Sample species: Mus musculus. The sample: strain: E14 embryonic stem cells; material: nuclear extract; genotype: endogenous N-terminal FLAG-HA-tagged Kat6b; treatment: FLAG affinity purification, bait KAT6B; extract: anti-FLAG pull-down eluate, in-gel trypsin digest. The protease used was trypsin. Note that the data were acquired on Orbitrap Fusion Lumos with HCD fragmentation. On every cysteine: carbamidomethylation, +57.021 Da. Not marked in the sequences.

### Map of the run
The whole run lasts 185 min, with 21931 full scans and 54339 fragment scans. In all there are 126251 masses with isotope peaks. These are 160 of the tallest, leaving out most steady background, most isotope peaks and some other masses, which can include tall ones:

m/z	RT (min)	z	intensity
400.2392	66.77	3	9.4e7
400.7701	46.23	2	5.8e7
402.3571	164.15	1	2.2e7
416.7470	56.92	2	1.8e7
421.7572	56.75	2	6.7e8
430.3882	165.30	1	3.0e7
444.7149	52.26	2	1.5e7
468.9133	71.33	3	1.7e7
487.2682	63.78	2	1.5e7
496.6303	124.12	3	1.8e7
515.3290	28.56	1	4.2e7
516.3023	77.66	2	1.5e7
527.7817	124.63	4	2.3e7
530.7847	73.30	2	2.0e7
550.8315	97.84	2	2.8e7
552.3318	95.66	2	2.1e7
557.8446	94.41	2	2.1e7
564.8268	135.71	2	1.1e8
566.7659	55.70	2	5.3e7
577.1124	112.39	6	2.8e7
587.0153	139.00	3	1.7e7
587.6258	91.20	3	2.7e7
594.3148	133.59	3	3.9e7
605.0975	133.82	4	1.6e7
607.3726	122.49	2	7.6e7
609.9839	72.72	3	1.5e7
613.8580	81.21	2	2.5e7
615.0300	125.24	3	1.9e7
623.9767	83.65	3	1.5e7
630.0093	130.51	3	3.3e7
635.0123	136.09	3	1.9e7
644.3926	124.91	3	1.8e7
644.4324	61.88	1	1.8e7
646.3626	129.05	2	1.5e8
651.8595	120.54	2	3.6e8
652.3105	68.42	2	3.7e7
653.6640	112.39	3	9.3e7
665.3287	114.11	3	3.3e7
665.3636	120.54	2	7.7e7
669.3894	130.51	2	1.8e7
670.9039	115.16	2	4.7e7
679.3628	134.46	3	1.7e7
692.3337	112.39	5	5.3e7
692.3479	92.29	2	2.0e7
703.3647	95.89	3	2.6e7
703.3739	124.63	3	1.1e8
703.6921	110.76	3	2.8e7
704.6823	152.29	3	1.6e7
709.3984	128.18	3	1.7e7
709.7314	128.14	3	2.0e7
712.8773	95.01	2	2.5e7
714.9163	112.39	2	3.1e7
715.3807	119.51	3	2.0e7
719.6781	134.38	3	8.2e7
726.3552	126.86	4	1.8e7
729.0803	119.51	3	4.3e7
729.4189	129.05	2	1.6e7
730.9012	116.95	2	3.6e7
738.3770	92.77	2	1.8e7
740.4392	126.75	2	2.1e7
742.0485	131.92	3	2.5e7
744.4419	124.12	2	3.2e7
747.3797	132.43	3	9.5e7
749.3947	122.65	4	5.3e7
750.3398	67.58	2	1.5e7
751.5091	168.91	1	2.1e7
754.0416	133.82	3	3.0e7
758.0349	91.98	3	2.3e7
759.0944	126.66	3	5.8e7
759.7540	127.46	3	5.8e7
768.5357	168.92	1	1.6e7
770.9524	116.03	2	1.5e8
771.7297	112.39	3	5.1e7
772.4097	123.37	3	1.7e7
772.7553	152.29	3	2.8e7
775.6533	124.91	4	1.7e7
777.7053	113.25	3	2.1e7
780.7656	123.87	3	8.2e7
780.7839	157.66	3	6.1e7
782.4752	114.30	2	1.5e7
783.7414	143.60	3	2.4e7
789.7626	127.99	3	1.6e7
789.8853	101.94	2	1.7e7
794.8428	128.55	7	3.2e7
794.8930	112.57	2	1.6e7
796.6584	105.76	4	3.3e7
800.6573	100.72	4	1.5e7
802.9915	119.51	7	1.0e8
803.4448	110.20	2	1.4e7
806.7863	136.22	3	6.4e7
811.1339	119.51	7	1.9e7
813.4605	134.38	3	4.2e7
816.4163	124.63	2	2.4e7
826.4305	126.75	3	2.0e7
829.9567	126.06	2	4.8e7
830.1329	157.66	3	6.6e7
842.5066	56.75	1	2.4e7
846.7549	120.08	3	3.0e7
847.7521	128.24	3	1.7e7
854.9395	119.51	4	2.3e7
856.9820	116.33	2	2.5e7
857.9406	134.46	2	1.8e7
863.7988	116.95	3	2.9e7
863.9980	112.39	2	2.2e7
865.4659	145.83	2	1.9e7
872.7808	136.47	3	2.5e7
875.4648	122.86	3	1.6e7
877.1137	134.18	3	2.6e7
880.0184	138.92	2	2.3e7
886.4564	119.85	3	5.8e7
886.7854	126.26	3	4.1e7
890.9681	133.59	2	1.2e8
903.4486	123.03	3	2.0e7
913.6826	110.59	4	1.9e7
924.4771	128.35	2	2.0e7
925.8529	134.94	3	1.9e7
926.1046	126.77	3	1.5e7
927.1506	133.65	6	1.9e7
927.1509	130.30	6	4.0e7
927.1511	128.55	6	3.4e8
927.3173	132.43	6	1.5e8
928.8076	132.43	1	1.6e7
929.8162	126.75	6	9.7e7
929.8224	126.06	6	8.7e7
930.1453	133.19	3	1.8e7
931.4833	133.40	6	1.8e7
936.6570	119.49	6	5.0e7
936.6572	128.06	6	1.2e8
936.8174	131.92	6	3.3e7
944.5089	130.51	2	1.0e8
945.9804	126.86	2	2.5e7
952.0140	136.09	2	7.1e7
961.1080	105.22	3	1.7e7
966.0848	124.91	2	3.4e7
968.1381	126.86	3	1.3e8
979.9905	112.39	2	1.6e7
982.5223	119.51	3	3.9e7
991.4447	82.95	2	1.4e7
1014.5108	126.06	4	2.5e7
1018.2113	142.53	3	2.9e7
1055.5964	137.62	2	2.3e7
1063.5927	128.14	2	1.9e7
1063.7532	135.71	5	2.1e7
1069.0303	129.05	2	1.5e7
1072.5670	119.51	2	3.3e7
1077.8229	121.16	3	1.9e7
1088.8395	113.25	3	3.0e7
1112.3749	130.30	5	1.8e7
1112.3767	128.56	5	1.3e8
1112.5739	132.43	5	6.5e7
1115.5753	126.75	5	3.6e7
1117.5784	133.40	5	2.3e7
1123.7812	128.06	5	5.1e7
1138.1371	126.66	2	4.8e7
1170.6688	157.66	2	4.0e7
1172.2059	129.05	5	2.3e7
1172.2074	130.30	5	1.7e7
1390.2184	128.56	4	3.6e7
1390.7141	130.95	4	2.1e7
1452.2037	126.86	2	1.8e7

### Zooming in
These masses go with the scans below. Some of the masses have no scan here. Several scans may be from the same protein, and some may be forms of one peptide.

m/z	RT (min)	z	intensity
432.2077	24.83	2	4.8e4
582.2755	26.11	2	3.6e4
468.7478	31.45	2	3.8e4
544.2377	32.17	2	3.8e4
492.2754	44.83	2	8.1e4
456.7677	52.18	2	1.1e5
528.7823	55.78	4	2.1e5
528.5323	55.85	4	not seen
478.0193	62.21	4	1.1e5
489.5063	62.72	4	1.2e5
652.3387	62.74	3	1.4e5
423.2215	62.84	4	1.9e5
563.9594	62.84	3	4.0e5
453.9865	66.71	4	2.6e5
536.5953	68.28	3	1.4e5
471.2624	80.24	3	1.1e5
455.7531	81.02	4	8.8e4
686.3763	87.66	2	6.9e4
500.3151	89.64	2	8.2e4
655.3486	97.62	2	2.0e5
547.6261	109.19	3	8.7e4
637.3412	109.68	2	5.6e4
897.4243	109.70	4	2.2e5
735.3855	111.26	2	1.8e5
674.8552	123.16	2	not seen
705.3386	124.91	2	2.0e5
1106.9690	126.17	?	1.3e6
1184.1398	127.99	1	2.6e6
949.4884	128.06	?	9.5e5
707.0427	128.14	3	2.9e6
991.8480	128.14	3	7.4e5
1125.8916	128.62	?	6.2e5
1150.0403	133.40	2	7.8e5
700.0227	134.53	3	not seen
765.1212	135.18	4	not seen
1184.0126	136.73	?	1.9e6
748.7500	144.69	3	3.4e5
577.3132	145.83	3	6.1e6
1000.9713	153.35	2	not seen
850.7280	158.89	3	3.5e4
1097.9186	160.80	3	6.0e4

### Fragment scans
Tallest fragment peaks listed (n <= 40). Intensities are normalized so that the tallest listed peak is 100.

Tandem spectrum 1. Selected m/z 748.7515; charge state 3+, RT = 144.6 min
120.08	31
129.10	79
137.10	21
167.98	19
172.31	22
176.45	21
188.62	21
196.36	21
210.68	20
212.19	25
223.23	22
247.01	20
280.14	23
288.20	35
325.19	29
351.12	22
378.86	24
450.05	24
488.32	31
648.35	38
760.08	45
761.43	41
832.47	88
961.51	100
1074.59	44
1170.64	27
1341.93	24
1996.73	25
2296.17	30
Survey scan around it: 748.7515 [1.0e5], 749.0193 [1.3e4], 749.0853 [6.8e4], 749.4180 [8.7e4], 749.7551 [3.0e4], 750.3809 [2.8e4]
Interpretation: IKPNIFATEGVIEALCSLLR 0.90
Source protein: Integrator complex subunit 1 (Ints1, Q6P4S8)
Assigned peaks: immonium F = 120.08; y2+ = 288.20; y4+ = 488.32; y5+ = 648.35; y6+ = 761.43; y7+ = 832.47; y8+ = 961.51; y9+ = 1074.59

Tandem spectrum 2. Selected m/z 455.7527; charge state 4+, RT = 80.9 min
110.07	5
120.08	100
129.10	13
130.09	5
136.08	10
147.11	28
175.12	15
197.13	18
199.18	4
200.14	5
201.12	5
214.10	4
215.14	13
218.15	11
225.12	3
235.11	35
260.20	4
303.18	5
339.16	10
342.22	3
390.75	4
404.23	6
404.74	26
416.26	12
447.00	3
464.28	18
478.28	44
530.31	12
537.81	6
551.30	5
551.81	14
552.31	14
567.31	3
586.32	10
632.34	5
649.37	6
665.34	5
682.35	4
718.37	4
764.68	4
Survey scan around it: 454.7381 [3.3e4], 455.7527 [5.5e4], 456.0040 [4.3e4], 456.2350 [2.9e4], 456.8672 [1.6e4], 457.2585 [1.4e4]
Interpretation: RRPEVLGFFSTNLQR 0.99
Source protein: Integrator complex subunit 1 (Ints1, Q6P4S8)
Assigned peaks: immonium F = 120.08; y1+ = 175.12; int. FS = 235.11; y2+ = 303.18; b7++ = 404.74; y3+ = 416.26; b8++ = 478.28; y4+ = 530.31; b9++ = 551.81; b9++ 13C = 552.31; b10-H2O++ = 586.32; y11-H2O++ = 632.34; y6+ = 718.37

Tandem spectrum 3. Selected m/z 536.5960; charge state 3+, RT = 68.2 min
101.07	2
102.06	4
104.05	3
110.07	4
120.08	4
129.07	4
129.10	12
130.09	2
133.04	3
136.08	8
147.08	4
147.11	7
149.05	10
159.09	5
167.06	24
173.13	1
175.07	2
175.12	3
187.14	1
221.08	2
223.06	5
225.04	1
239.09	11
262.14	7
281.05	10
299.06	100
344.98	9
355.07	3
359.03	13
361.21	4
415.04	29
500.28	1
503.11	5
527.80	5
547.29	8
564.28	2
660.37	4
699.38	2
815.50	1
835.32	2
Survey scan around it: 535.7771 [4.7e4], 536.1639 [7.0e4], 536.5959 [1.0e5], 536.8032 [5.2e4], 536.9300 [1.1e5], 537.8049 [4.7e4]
Interpretation: SSNKEECLLWVDK 0.90
Source protein: Replication factor C subunit 1 (Rfc1, P35601)
Assigned peaks: immonium E = 102.06; y1-H2O+ = 129.10; y1-NH3+ = 130.09; immonium C(cam) = 133.04; a2+ = 147.08; y1+ = 147.11; immonium W = 159.09; b2+ = 175.07; y2+ = 262.14; y3+ = 361.21; y4+ = 547.29; y5+ = 660.37; b7+ = 835.32

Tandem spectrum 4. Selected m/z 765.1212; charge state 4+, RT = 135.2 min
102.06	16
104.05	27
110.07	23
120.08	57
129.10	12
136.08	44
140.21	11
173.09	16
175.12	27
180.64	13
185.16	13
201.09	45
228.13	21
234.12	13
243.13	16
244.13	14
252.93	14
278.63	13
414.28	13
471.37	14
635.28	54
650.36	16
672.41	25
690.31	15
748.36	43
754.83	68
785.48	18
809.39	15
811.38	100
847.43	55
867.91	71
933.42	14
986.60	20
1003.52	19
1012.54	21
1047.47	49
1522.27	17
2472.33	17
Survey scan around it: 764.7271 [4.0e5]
Interpretation: HEEEGIDTLHFAELLMTSGVVLCDNVK picked at isotope +1 0.90
Source protein: CCR4-NOT transcription complex subunit 8 (Cnot8, Q9D8X5)
Assigned peaks: immonium E = 102.06; immonium M = 104.05; immonium H = 110.07; immonium F = 120.08; y1-H2O+ = 129.10; int. AE-CO = 173.09; int. AE = 201.09; int. EL = 243.13; int. SGV = 244.13; y5+ = 635.28; b12++ = 690.31; y6+ = 748.36; b13++ = 754.83; b14++ = 811.38; y7+ = 847.43; b15++ = 867.91; b16++ = 933.42; y9+ = 1003.52

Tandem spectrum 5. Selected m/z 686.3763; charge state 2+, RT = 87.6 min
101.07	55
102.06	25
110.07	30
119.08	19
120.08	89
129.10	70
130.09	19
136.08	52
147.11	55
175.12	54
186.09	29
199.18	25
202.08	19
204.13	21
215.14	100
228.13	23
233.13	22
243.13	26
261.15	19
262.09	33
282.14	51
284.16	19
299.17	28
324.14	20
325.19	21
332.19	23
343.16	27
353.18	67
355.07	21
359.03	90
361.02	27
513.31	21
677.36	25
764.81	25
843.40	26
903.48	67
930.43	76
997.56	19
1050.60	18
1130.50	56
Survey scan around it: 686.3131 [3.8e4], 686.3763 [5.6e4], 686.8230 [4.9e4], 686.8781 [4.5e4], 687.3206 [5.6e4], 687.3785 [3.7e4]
Interpretation: QGLAVTDEILQGK 0.99
Source protein: Poly(A) polymerase gamma (Papolg, Q6PCL9)
Assigned peaks: a1+ = 101.07; immonium E = 102.06; y1-H2O+ = 129.10; y1-NH3+ = 130.09; y1+ = 147.11; b2+ = 186.09; y2+ = 204.13; b3-NH3+ = 282.14; b3+ = 299.17; y3+ = 332.19; b4-NH3+ = 353.18; y8+ = 903.48

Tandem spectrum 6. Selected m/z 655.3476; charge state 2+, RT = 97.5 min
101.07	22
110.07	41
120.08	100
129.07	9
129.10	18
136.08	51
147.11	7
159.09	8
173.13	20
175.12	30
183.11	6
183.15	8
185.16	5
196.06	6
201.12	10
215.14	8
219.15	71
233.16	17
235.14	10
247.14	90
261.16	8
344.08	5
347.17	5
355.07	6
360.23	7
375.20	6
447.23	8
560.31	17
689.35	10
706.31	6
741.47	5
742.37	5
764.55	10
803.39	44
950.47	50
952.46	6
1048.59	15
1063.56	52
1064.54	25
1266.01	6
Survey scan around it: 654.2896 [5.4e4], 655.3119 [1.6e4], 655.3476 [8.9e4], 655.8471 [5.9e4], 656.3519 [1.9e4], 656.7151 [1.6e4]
Interpretation: FVIFNELSNAR 0.99
Source protein: Integrator complex subunit 1 (Ints1, Q6P4S8)
Assigned peaks: immonium F = 120.08; int. LS-CO = 173.13; y1+ = 175.12; int. LS-H2O = 183.11; int. LS = 201.12; a2+ = 219.15; int. IF-CO = 233.16; b2+ = 247.14; int. IF = 261.16; b3+ = 360.23; int. IFN = 375.20; y4+ = 447.23; y5+ = 560.31; y6+ = 689.35; y7+ = 803.39; y8+ = 950.47; y9+ = 1063.56; b9+ = 1064.54

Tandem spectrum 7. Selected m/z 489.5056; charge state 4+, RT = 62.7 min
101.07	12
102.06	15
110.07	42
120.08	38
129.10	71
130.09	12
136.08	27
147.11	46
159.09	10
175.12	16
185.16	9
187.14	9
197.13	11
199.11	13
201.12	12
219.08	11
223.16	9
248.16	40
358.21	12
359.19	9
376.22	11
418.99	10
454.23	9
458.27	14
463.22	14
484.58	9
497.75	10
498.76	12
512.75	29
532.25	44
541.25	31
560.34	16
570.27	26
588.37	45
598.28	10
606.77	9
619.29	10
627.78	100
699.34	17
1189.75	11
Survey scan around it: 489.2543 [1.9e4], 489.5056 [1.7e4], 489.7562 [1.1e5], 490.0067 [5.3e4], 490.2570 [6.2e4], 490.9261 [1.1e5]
Interpretation: SRPKDDPEVDDLVLQTK 0.99
Source protein: Tyrosine-protein kinase BAZ1B (Baz1b, Q9Z277)
Assigned peaks: immonium Q = 101.07; immonium E = 102.06; y1-H2O+ = 129.10; y1-NH3+ = 130.09; y1+ = 147.11; y2+ = 248.16; y3-H2O+ = 358.21; y3+ = 376.22; b8++ = 463.22; b9++ = 512.75; b10++ = 570.27; y5+ = 588.37; b11++ = 627.78; b6+ = 699.34

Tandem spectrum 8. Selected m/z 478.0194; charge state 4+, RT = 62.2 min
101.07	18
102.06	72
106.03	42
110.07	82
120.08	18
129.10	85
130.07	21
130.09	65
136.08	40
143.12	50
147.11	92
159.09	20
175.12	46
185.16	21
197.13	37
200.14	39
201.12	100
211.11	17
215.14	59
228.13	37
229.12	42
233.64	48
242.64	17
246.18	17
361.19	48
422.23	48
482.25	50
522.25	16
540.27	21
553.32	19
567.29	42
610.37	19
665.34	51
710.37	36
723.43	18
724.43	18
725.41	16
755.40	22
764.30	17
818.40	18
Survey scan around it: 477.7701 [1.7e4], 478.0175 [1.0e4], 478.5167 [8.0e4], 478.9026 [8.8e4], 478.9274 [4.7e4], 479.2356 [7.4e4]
Interpretation: RQHVEAIELESKDLLK picked at isotope +1 0.65; something unlisted 0.35
Source protein: Kinectin (Ktn1, Q61595), if the peptide is right
Assigned peaks: immonium Q = 101.07; immonium E = 102.06; immonium H = 110.07; y1-H2O+ = 129.10; y1-NH3+ = 130.09; y1+ = 147.11; b6++ = 361.19; b3+ = 422.23; b8++ = 482.25

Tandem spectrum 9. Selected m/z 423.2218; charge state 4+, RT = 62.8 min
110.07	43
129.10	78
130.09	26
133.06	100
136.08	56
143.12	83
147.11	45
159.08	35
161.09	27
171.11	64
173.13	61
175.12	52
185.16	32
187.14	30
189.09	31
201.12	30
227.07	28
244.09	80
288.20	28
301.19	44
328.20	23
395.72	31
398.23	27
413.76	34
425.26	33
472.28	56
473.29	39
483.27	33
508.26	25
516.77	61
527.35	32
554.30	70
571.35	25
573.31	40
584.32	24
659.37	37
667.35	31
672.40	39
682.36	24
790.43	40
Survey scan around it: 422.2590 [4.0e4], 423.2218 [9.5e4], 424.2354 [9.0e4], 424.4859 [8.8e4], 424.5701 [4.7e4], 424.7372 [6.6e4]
Interpretation: DQLSTLNQHVEHLR 0.99
Source protein: Undifferentiated embryonic cell transcription factor 1 (Utf1, Q6J1H4)
Assigned peaks: immonium H = 110.07; y1+ = 175.12; b2-NH3+ = 227.07; b2+ = 244.09; y2+ = 288.20; y6++ = 395.72; y3+ = 425.26; y8-NH3++ = 508.26; y8++ = 516.77; y4+ = 554.30; y9++ = 573.31; y11++ = 667.35; y6+ = 790.43

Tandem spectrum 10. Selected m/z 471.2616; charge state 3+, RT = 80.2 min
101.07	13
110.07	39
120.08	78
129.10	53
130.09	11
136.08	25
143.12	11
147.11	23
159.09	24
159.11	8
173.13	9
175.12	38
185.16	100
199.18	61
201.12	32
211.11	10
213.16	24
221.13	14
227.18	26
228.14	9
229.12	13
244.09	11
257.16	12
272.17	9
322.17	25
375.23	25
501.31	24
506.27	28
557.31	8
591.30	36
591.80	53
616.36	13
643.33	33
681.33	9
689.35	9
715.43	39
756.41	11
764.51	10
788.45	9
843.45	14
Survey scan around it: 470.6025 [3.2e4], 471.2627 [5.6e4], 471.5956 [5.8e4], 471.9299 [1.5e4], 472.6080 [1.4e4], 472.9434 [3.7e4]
Interpretation: IVQDLSLHMSLR 0.99
Source protein: Replication factor C subunit 1 (Rfc1, P35601)
Assigned peaks: immonium Q = 101.07; immonium H = 110.07; int. LS-CO = 173.13; y1+ = 175.12; a2+ = 185.16; int. LS = 201.12; b2+ = 213.16; int. VQ = 228.14; int. DL = 229.12; int. QD = 244.09; y5++ = 322.17; y3+ = 375.23; y4+ = 506.27; y10-H2O++ = 591.30; y10-NH3++ = 591.80; y5+ = 643.33; y6+ = 756.41; y7+ = 843.45

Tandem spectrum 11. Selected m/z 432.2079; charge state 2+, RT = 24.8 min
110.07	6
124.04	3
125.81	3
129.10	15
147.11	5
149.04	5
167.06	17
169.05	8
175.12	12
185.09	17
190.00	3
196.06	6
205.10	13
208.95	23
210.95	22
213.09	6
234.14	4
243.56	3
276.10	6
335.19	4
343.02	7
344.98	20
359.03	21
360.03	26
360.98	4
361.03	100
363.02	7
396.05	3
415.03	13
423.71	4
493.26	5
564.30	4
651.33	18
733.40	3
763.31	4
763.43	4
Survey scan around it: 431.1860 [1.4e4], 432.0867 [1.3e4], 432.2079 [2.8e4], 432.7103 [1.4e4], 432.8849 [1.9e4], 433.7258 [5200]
Interpretation: DPSASATSK 0.90
Source protein: Matrin-3 (Matr3, Q8K310)
Assigned peaks: y1-H2O+ = 129.10; y1+ = 147.11; a2+ = 185.09; b2+ = 213.09; y2+ = 234.14; y3+ = 335.19; y5+ = 493.26; y6+ = 564.30; y7+ = 651.33

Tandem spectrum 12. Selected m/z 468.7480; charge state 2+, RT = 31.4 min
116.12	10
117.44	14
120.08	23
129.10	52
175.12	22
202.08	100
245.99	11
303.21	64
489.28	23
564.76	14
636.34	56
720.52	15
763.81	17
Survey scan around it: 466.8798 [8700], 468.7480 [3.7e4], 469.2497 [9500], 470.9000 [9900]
Interpretation: SNVFADKR 0.99
Source protein: Nucleolar protein 14 (Nop14, Q8R3N1)
Assigned peaks: immonium F = 120.08; y1+ = 175.12; b2+ = 202.08; y2+ = 303.21; y4+ = 489.28; y5+ = 636.34

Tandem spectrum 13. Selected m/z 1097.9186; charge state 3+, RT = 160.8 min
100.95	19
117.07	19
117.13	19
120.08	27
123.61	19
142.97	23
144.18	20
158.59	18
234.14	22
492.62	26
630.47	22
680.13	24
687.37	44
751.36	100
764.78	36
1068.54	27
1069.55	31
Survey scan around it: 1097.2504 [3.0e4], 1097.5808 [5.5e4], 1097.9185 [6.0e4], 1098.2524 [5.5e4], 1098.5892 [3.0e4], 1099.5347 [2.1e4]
Interpretation: LVDAALQDLEPQQLLLFVQSFGIPVSSM[+15.9949]SK picked at isotope +2 0.55; something unlisted 0.45
Source protein: Integrator complex subunit 1 (Ints1, Q6P4S8), if the peptide is right
Assigned peaks: immonium F = 120.08; y2+ = 234.14; y7-CH4SO+ = 687.37; y7+ = 751.36; b10+ = 1068.54; b10+ 13C = 1069.55

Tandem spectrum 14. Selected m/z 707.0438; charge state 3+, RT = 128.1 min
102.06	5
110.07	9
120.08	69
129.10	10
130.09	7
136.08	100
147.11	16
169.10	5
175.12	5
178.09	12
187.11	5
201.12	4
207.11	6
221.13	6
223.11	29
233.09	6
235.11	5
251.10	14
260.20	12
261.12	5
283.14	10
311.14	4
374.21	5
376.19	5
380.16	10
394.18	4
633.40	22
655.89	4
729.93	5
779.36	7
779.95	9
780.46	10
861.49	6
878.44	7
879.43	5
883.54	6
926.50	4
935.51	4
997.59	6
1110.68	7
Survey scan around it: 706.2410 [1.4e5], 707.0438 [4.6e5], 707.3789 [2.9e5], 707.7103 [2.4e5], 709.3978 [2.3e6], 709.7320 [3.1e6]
Interpretation: YSFYTFSLLNHLPYIIK 0.99
Source protein: Very-long-chain (3R)-3-hydroxyacyl-CoA dehydratase 2 (Hacd2, Q9D3B1)
Assigned peaks: immonium H = 110.07; immonium F = 120.08; y1-H2O+ = 129.10; y1-NH3+ = 130.09; immonium Y = 136.08; y1+ = 147.11; int. SL = 201.12; int. SF-CO = 207.11; a2+ = 223.11; b2-H2O+ = 233.09; int. SF = 235.11; b2+ = 251.10; y2+ = 260.20; int. PY = 261.12; int. FY-CO = 283.14; int. FY = 311.14; int. LPY = 374.21; b3-H2O+ = 380.16; y5+ = 633.40; y11++ = 655.89; y13++ = 779.95; y13++ 13C = 780.46; y14++ = 861.49; y7+ = 883.54; y15-NH3++ = 926.50; y8+ = 997.59

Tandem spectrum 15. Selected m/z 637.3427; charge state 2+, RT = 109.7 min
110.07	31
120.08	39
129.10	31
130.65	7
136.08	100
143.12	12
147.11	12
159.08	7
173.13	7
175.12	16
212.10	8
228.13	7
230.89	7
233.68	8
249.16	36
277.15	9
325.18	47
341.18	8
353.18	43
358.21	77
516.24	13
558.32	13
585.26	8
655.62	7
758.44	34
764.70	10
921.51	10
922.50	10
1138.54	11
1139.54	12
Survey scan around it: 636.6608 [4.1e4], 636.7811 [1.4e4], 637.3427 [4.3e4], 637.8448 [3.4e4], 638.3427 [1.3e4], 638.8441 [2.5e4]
Interpretation: [-17.0265]-QAGLYSISLPNK 0.90
Source protein: Very-long-chain (3R)-3-hydroxyacyl-CoA dehydratase 2 (Hacd2, Q9D3B1)
Assigned peaks: y1-H2O+ = 129.10; immonium Y = 136.08; y1+ = 147.11; a3+ = 212.10; int. LY-CO = 249.16; int. LY = 277.15; a4+ = 325.18; y3-NH3+ = 341.18; b4+ = 353.18; y3+ = 358.21; b5+ = 516.24; y5+ = 558.32; b6-H2O+ = 585.26; y7+ = 758.44; y8+ = 921.51

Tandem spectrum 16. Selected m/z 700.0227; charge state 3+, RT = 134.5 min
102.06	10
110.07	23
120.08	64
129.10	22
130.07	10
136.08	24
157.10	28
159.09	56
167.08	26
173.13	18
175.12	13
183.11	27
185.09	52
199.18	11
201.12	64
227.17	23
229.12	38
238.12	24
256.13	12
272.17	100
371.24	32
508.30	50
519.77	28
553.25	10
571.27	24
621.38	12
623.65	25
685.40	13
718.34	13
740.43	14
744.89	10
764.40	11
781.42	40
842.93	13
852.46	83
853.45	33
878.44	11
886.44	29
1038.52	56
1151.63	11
Interpretation: LDPSASLDFLWACIHVPR picked at isotope +1 0.99
Source protein: Integrator complex subunit 1 (Ints1, Q6P4S8)
Assigned peaks: immonium H = 110.07; immonium F = 120.08; int. PS-CO = 157.10; immonium W = 159.09; int. PS-H2O = 167.08; y1+ = 175.12; int. PS = 185.09; a2+ = 201.12; b2+ = 229.12; int. PSA-H2O = 238.12; int. PSA = 256.13; y2+ = 272.17; y3+ = 371.24; y4+ = 508.30; y8++ = 519.77; b6-H2O+ = 553.25; b6+ = 571.27; y5+ = 621.38; y16+++ = 623.65; y6-NH3+ = 764.40; y6+ = 781.42; y14++ = 842.93; y7+ = 852.46; y15++ = 886.44; y8+ = 1038.52; y9+ = 1151.63

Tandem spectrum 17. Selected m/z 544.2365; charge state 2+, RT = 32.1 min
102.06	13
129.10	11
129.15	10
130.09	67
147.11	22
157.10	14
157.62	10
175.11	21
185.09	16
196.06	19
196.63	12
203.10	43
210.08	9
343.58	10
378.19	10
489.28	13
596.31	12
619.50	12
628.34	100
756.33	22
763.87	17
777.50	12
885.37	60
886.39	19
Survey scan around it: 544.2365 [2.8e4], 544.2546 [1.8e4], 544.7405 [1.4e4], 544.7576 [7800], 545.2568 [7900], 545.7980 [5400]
Interpretation: TTECSNTFK 0.99
Source protein: WD40 repeat-containing protein SMU1 (Smu1, Q3UKJ7)
Assigned peaks: immonium E = 102.06; y1-H2O+ = 129.10; y1-NH3+ = 130.09; y1+ = 147.11; a2+ = 175.11; b2-H2O+ = 185.09; b2+ = 203.10; y5+ = 596.31; y6+ = 756.33; y7+ = 885.37

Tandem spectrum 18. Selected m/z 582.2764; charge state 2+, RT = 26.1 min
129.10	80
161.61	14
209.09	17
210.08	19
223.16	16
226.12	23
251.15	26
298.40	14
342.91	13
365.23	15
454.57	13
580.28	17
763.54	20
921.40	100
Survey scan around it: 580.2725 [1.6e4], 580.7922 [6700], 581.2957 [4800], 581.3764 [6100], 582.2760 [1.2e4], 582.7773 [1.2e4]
Interpretation: KNEEM[+15.9949]QNVR 0.60; something unlisted 0.40
Source protein: RB1-inducible coiled-coil protein 1 (Rb1cc1, Q9ESK9), if the peptide is right
Assigned peaks: b2-NH3+ = 226.12; y7+ = 921.40

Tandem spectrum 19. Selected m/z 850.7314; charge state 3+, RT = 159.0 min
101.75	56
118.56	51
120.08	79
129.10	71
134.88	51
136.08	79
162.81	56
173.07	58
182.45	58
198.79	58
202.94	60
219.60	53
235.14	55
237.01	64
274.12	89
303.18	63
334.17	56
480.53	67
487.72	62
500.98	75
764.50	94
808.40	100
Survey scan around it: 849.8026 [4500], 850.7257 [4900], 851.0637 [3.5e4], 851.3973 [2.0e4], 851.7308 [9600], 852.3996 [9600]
Interpretation: no confident match

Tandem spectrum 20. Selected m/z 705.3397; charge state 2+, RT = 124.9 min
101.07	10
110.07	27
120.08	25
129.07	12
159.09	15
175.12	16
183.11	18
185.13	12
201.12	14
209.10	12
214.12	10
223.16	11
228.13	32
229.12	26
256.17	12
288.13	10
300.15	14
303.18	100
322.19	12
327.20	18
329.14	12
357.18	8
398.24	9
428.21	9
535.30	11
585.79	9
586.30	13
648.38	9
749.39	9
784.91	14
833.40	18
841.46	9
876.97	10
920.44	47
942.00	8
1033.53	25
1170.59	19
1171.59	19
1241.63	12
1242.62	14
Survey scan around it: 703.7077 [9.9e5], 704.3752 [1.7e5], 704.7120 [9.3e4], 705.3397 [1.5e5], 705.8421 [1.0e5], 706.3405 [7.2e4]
Interpretation: not identified

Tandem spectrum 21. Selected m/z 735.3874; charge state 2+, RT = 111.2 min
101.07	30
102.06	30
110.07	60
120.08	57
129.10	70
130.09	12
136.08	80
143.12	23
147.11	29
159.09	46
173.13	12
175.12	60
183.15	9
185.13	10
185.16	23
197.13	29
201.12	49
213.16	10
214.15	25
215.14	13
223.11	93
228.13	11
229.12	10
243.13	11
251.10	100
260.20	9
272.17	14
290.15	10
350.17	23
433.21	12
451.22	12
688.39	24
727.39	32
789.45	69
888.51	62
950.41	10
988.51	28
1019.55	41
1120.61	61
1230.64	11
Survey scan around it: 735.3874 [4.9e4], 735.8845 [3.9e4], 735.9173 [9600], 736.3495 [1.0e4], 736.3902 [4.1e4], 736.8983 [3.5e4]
Interpretation: SYVTMVTTALIDR 0.99
Source protein: Isoform 2 of CLIP-associating protein 2 (Clasp2, Q8BRT1-5) (or a close relative)
Assigned peaks: immonium Y = 136.08; int. VT-CO = 173.13; y1+ = 175.12; int. AL = 185.13; int. VT = 201.12; a2+ = 223.11; int. ID = 229.12; b2+ = 251.10; y2+ = 290.15; b3+ = 350.17; b4-H2O+ = 433.21; b4+ = 451.22; y6+ = 688.39; y7+ = 789.45; y8+ = 888.51; y9+ = 1019.55; y10+ = 1120.61

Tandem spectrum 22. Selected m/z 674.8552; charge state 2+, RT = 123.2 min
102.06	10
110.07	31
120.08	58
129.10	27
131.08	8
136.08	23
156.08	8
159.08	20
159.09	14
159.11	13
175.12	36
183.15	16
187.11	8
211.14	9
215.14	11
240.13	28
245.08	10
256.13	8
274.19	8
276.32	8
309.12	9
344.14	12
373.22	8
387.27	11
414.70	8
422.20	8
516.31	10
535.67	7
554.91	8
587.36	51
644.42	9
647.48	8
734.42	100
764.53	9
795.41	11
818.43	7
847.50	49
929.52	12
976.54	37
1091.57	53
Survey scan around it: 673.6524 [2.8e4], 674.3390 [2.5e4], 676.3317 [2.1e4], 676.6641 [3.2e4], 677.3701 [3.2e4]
Interpretation: ASVDELFAEIVR 0.99
Source protein: Ras-related protein Rap-2b (Rap2b, P61226)
Assigned peaks: immonium E = 102.06; immonium F = 120.08; a2+ = 131.08; b2+ = 159.08; int. SV-CO = 159.11; y1+ = 175.12; int. SV = 187.11; b3-H2O+ = 240.13; int. DE = 245.08; y2+ = 274.19; int. VDE = 344.14; y3+ = 387.27; y4+ = 516.31; y5+ = 587.36; y6+ = 734.42; y7+ = 847.50; y8+ = 976.54; y9+ = 1091.57

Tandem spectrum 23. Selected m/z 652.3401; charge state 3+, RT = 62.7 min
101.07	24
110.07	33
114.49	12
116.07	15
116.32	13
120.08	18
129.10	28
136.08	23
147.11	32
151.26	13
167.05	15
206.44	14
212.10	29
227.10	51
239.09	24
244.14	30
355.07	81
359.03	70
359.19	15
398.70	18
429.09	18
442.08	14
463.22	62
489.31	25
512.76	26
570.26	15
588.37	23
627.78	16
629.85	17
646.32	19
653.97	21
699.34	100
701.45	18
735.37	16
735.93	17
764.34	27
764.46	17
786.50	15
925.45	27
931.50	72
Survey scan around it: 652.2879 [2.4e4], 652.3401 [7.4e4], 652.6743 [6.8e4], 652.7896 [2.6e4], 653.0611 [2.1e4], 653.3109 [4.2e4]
Same neutral mass as scan 7, in a different charge state and at about the same time. The peaks in common include scan 7's b6+, b8++, b9++, b11++, y1+ and y5+.
Interpretation: SRPKDDPEVDDLVLQTK 0.99
Source protein: Tyrosine-protein kinase BAZ1B (Baz1b, Q9Z277)
Assigned peaks: immonium Q = 101.07; y2-NH3++ = 116.07; y1-H2O+ = 129.10; y1+ = 147.11; int. PE = 227.10; b2+ = 244.14; y3-NH3+ = 359.19; b7++ = 398.70; b8++ = 463.22; y4+ = 489.31; b9++ = 512.76; y5+ = 588.37; b11++ = 627.78; b6+ = 699.34; y6+ = 701.45; b8+ = 925.45; y8+ = 931.50

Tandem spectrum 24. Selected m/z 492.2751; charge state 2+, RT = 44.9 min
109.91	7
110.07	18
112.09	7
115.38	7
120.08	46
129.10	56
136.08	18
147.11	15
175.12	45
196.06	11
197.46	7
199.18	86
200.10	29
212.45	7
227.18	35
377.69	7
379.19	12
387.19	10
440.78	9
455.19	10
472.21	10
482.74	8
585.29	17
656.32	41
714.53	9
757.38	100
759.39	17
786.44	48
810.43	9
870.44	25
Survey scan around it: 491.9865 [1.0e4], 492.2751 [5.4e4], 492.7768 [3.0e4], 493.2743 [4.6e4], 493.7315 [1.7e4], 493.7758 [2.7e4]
Interpretation: ILTALCHR 0.99
Source protein: Tyrosine-protein kinase BAZ1B (Baz1b, Q9Z277)
Assigned peaks: immonium H = 110.07; immonium R-NH3 = 112.09; y1+ = 175.12; a2+ = 199.18; b2+ = 227.18; y6++ = 379.19; y3-NH3+ = 455.19; y3+ = 472.21; y4+ = 585.29; y5+ = 656.32; y6+ = 757.38

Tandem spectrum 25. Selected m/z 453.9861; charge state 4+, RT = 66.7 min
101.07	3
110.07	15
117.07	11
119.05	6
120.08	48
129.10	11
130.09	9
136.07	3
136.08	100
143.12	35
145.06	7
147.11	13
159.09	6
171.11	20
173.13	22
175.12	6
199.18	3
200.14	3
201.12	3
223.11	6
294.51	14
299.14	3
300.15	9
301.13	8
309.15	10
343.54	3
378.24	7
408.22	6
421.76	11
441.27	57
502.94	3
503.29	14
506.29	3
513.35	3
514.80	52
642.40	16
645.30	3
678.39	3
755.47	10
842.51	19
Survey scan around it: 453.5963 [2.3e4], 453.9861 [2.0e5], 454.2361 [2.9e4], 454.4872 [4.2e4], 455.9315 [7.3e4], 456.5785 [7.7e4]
Interpretation: GSYHSLYYSIERPLK 0.99
Source protein: Very-long-chain (3R)-3-hydroxyacyl-CoA dehydratase 2 (Hacd2, Q9D3B1)
Assigned peaks: immonium H = 110.07; a2+ = 117.07; y1-H2O+ = 129.10; y1-NH3+ = 130.09; immonium Y = 136.08; b2+ = 145.06; y1+ = 147.11; int. SL-CO = 173.13; int. SL = 201.12; int. YH = 301.13; y6++ = 378.24; y7++ = 421.76; y8++ = 503.29; y4+ = 513.35; y5+ = 642.40; b6+ = 645.30; y6+ = 755.47; y7+ = 842.51

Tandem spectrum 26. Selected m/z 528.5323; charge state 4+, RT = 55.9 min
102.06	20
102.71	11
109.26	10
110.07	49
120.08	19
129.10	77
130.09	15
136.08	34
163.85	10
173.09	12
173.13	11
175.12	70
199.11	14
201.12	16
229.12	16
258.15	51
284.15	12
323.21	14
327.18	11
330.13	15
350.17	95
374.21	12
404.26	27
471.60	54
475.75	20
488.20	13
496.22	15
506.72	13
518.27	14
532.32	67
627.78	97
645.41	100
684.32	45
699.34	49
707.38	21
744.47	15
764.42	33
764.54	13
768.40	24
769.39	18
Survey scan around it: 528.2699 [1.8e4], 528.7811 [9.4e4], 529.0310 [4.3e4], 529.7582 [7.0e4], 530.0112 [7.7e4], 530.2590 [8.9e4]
Relative to scan 23, this peptide measures about 156.10 Da heavier. Shared peaks include scan 23's b6+ and b11++. Shifted by that mass: scan 23's y4+ to 645.41 (y5+ here), y5+ to 744.47 (y6+ here).
Interpretation: SRPKDDPEVDDLVLQTKR 0.90
Source protein: Tyrosine-protein kinase BAZ1B (Baz1b, Q9Z277)
Assigned peaks: immonium E = 102.06; y1+ = 175.12; int. EV-CO = 201.12; int. EV = 229.12; y5++ = 323.21; int. VDD = 330.13; b6++ = 350.17; y3+ = 404.26; y12+++ = 471.60; y4+ = 532.32; b11++ = 627.78; y5+ = 645.41; b12++ = 684.32; b6+ = 699.34; y6+ = 744.47

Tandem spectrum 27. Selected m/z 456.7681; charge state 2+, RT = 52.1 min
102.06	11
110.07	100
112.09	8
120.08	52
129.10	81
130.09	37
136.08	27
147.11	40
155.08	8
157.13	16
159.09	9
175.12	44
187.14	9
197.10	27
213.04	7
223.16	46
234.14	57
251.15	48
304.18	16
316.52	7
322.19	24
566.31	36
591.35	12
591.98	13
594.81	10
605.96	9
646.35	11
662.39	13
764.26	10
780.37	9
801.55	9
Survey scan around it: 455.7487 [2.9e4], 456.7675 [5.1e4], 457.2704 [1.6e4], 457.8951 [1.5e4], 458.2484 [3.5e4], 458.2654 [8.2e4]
Interpretation: HLAPFISK 0.99
Source protein: Integrator complex subunit 1 (Ints1, Q6P4S8)
Assigned peaks: immonium H = 110.07; immonium F = 120.08; y1-H2O+ = 129.10; y1-NH3+ = 130.09; y1+ = 147.11; a2+ = 223.16; y2+ = 234.14; b2+ = 251.15; b3-H2O+ = 304.18; b3+ = 322.19; b5+ = 566.31; y5+ = 591.35; y6+ = 662.39

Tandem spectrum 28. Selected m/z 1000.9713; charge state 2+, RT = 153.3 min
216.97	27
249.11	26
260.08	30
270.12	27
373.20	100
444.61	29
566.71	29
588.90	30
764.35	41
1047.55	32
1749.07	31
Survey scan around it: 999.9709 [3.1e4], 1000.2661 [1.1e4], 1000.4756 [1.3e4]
Interpretation: SGDSEFSELLDIWFPEK picked at isotope +2 0.60; something unlisted 0.40
Source protein: Integrator complex subunit 1 (Ints1, Q6P4S8), if the peptide is right
Assigned peaks: b3+ = 260.08; y3+ = 373.20; y8+ = 1047.55

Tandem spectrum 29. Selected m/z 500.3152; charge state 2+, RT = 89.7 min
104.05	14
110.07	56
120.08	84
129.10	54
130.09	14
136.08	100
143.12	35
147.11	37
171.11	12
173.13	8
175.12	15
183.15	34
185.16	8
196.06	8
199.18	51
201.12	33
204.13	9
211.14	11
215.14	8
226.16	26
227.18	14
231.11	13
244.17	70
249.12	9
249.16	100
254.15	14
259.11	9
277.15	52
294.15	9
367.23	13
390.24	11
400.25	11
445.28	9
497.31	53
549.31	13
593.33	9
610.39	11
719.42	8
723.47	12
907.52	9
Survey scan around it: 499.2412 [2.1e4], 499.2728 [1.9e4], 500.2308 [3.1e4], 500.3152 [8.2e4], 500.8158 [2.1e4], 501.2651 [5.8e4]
Interpretation: LYIIPGVPK 0.99
Source protein: m7GpppN-mRNA hydrolase (Dcp2, Q9CYC6)
Assigned peaks: y1-H2O+ = 129.10; y1-NH3+ = 130.09; immonium Y = 136.08; y1+ = 147.11; int. IP-CO = 183.15; int. II-CO = 199.18; int. IP = 211.14; y2-H2O+ = 226.16; int. II = 227.18; y2+ = 244.17; y5++ = 249.16; int. PGV = 254.15; b2+ = 277.15; int. IPGV = 367.23; b3+ = 390.24; y4+ = 400.25; y5+ = 497.31; y6+ = 610.39; y7+ = 723.47

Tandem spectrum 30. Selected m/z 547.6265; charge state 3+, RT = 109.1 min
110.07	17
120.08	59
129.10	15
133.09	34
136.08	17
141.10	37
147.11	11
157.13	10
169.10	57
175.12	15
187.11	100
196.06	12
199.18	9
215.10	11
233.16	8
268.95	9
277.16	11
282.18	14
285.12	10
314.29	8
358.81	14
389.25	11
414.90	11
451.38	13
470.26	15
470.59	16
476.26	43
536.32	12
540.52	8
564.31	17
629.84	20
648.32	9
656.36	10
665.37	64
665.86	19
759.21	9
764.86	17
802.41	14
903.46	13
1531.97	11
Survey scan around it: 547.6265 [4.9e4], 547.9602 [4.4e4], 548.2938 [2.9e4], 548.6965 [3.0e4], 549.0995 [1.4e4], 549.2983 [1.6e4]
Interpretation: DVPALEITHTFLER 0.99
Source protein: Amine oxidase [flavin-containing] A (Maoa, Q64133)
Assigned peaks: immonium H = 110.07; immonium F = 120.08; int. PA-CO = 141.10; int. PA = 169.10; y1+ = 175.12; a2+ = 187.11; b2+ = 215.10; int. PAL = 282.18; y12+++ = 476.26; y4+ = 564.31; y10++ = 629.84; y11-H2O++ = 656.36; y5+ = 665.37; y6+ = 802.41; y7+ = 903.46

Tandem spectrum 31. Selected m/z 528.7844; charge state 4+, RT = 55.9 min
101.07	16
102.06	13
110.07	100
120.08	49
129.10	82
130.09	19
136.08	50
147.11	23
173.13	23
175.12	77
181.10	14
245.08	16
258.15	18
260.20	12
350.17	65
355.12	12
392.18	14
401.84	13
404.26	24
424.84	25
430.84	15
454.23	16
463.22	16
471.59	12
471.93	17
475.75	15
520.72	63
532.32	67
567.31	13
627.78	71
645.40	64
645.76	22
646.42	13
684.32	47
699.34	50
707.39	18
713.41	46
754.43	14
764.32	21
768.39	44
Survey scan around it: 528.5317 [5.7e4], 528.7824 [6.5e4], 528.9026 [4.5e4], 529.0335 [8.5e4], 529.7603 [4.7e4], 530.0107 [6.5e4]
Interpretation: SRPKDDPEVDDLVLQTKR picked at isotope +1 0.90
Source protein: Tyrosine-protein kinase BAZ1B (Baz1b, Q9Z277)
Assigned peaks: immonium Q = 101.07; immonium E = 102.06; y1+ = 175.12; b6++ = 350.17; y3+ = 404.26; b8++ = 463.22; y12+++ = 471.59; y12+++ 13C = 471.93; y4+ = 532.32; b11++ = 627.78; y5+ = 645.40; b12++ = 684.32; b6+ = 699.34

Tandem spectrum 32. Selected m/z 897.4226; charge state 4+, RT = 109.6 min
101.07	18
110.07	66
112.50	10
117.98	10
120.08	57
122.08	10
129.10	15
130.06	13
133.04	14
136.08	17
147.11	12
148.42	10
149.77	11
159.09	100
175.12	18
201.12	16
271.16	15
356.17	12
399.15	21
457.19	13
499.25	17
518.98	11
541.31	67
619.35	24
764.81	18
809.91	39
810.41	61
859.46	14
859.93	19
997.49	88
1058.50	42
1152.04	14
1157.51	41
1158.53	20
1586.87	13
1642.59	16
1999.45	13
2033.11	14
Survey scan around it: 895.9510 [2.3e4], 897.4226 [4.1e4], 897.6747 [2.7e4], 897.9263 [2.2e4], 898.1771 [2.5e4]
Interpretation: AFHLFCLRPALYEVPDGEWQCPACQPPTAR 0.90
Source protein: Tyrosine-protein kinase BAZ1B (Baz1b, Q9Z277)
Assigned peaks: immonium Q = 101.07; immonium H = 110.07; immonium F = 120.08; immonium C(cam) = 133.04; immonium Y = 136.08; immonium W = 159.09; y1+ = 175.12; y5++ = 271.16; b3+ = 356.17; int. PDGE = 399.15; y9++ = 499.25; y5+ = 541.31; b13++ = 809.91; b13++ 13C = 810.41; b14++ = 859.46; y9+ = 997.49; b18++ = 1058.50; y10+ = 1157.51

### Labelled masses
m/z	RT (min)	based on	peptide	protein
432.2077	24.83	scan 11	DPSASATSK	Matr3
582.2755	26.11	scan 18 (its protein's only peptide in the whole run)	KNEEM[+15.9949]QNVR (uncertain)	Rb1cc1, if the peptide is right (rests on one peptide)
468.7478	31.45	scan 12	SNVFADKR	Nop14
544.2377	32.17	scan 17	TTECSNTFK	Smu1
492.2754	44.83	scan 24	ILTALCHR	Baz1b
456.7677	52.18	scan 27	HLAPFISK	Ints1
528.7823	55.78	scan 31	SRPKDDPEVDDLVLQTKR picked at isotope +1	Baz1b
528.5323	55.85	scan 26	SRPKDDPEVDDLVLQTKR	Baz1b
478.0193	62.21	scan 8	RQHVEAIELESKDLLK picked at isotope +1 (uncertain)	Ktn1, if the peptide is right
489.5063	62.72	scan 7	SRPKDDPEVDDLVLQTK	Baz1b
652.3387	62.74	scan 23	SRPKDDPEVDDLVLQTK	Baz1b
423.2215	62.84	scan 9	DQLSTLNQHVEHLR	Utf1
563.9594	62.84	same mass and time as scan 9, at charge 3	DQLSTLNQHVEHLR	Utf1
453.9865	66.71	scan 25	GSYHSLYYSIERPLK	Hacd2
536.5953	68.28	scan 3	SSNKEECLLWVDK	Rfc1
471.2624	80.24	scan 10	IVQDLSLHMSLR	Rfc1
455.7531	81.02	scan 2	RRPEVLGFFSTNLQR	Ints1
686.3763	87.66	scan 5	QGLAVTDEILQGK	Papolg
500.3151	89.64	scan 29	LYIIPGVPK	Dcp2
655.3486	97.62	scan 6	FVIFNELSNAR	Ints1
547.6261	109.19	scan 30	DVPALEITHTFLER	Maoa
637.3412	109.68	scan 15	[-17.0265]-QAGLYSISLPNK	Hacd2
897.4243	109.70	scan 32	AFHLFCLRPALYEVPDGEWQCPACQPPTAR	Baz1b
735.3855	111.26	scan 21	SYVTMVTTALIDR	Clasp2 (or a close relative)
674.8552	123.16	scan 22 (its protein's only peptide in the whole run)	ASVDELFAEIVR	Rap2b (rests on one peptide)
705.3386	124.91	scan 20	not assigned	-
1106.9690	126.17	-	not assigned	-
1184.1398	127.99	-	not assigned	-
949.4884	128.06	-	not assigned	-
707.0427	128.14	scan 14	YSFYTFSLLNHLPYIIK	Hacd2
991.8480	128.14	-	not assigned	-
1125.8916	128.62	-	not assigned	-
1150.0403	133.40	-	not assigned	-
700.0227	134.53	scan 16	LDPSASLDFLWACIHVPR picked at isotope +1	Ints1
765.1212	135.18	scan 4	HEEEGIDTLHFAELLMTSGVVLCDNVK picked at isotope +1	Cnot8
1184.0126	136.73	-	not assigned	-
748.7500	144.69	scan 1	IKPNIFATEGVIEALCSLLR	Ints1
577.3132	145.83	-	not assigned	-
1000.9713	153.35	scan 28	SGDSEFSELLDIWFPEK picked at isotope +2 (uncertain)	Ints1, if the peptide is right
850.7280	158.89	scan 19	not assigned	-
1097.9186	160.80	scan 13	LVDAALQDLEPQQLLLFVQSFGIPVSSM[+15.9949]SK picked at isotope +2 (uncertain)	Ints1, if the peptide is right

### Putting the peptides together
- Scans 1, 2, 6, 16 and 27: 5 peptides of Integrator complex subunit 1 (Ints1, Q6P4S8). These scans cover residues 170-189, 446-456, 1694-1711, 1956-1963 and 2081-2095 of its 2195 residues. Scans 13 and 28 may belong here too.
- Scans 3 and 10: 2 peptides of Replication factor C subunit 1 (Rfc1, P35601). These scans cover residues 561-573 and 959-970 of its 1131 residues.
- Scans 7, 23, 24, 26, 31 and 32: 4 peptides of Tyrosine-protein kinase BAZ1B (Baz1b, Q9Z277). These scans cover residues 749-756, 1208-1237 and 1315-1332 of its 1479 residues.
- Scans 14, 15 and 25: 3 peptides of Very-long-chain (3R)-3-hydroxyacyl-CoA dehydratase 2 (Hacd2, Q9D3B1). These scans cover residues 68-82, 149-165 and 196-207 of its 254 residues.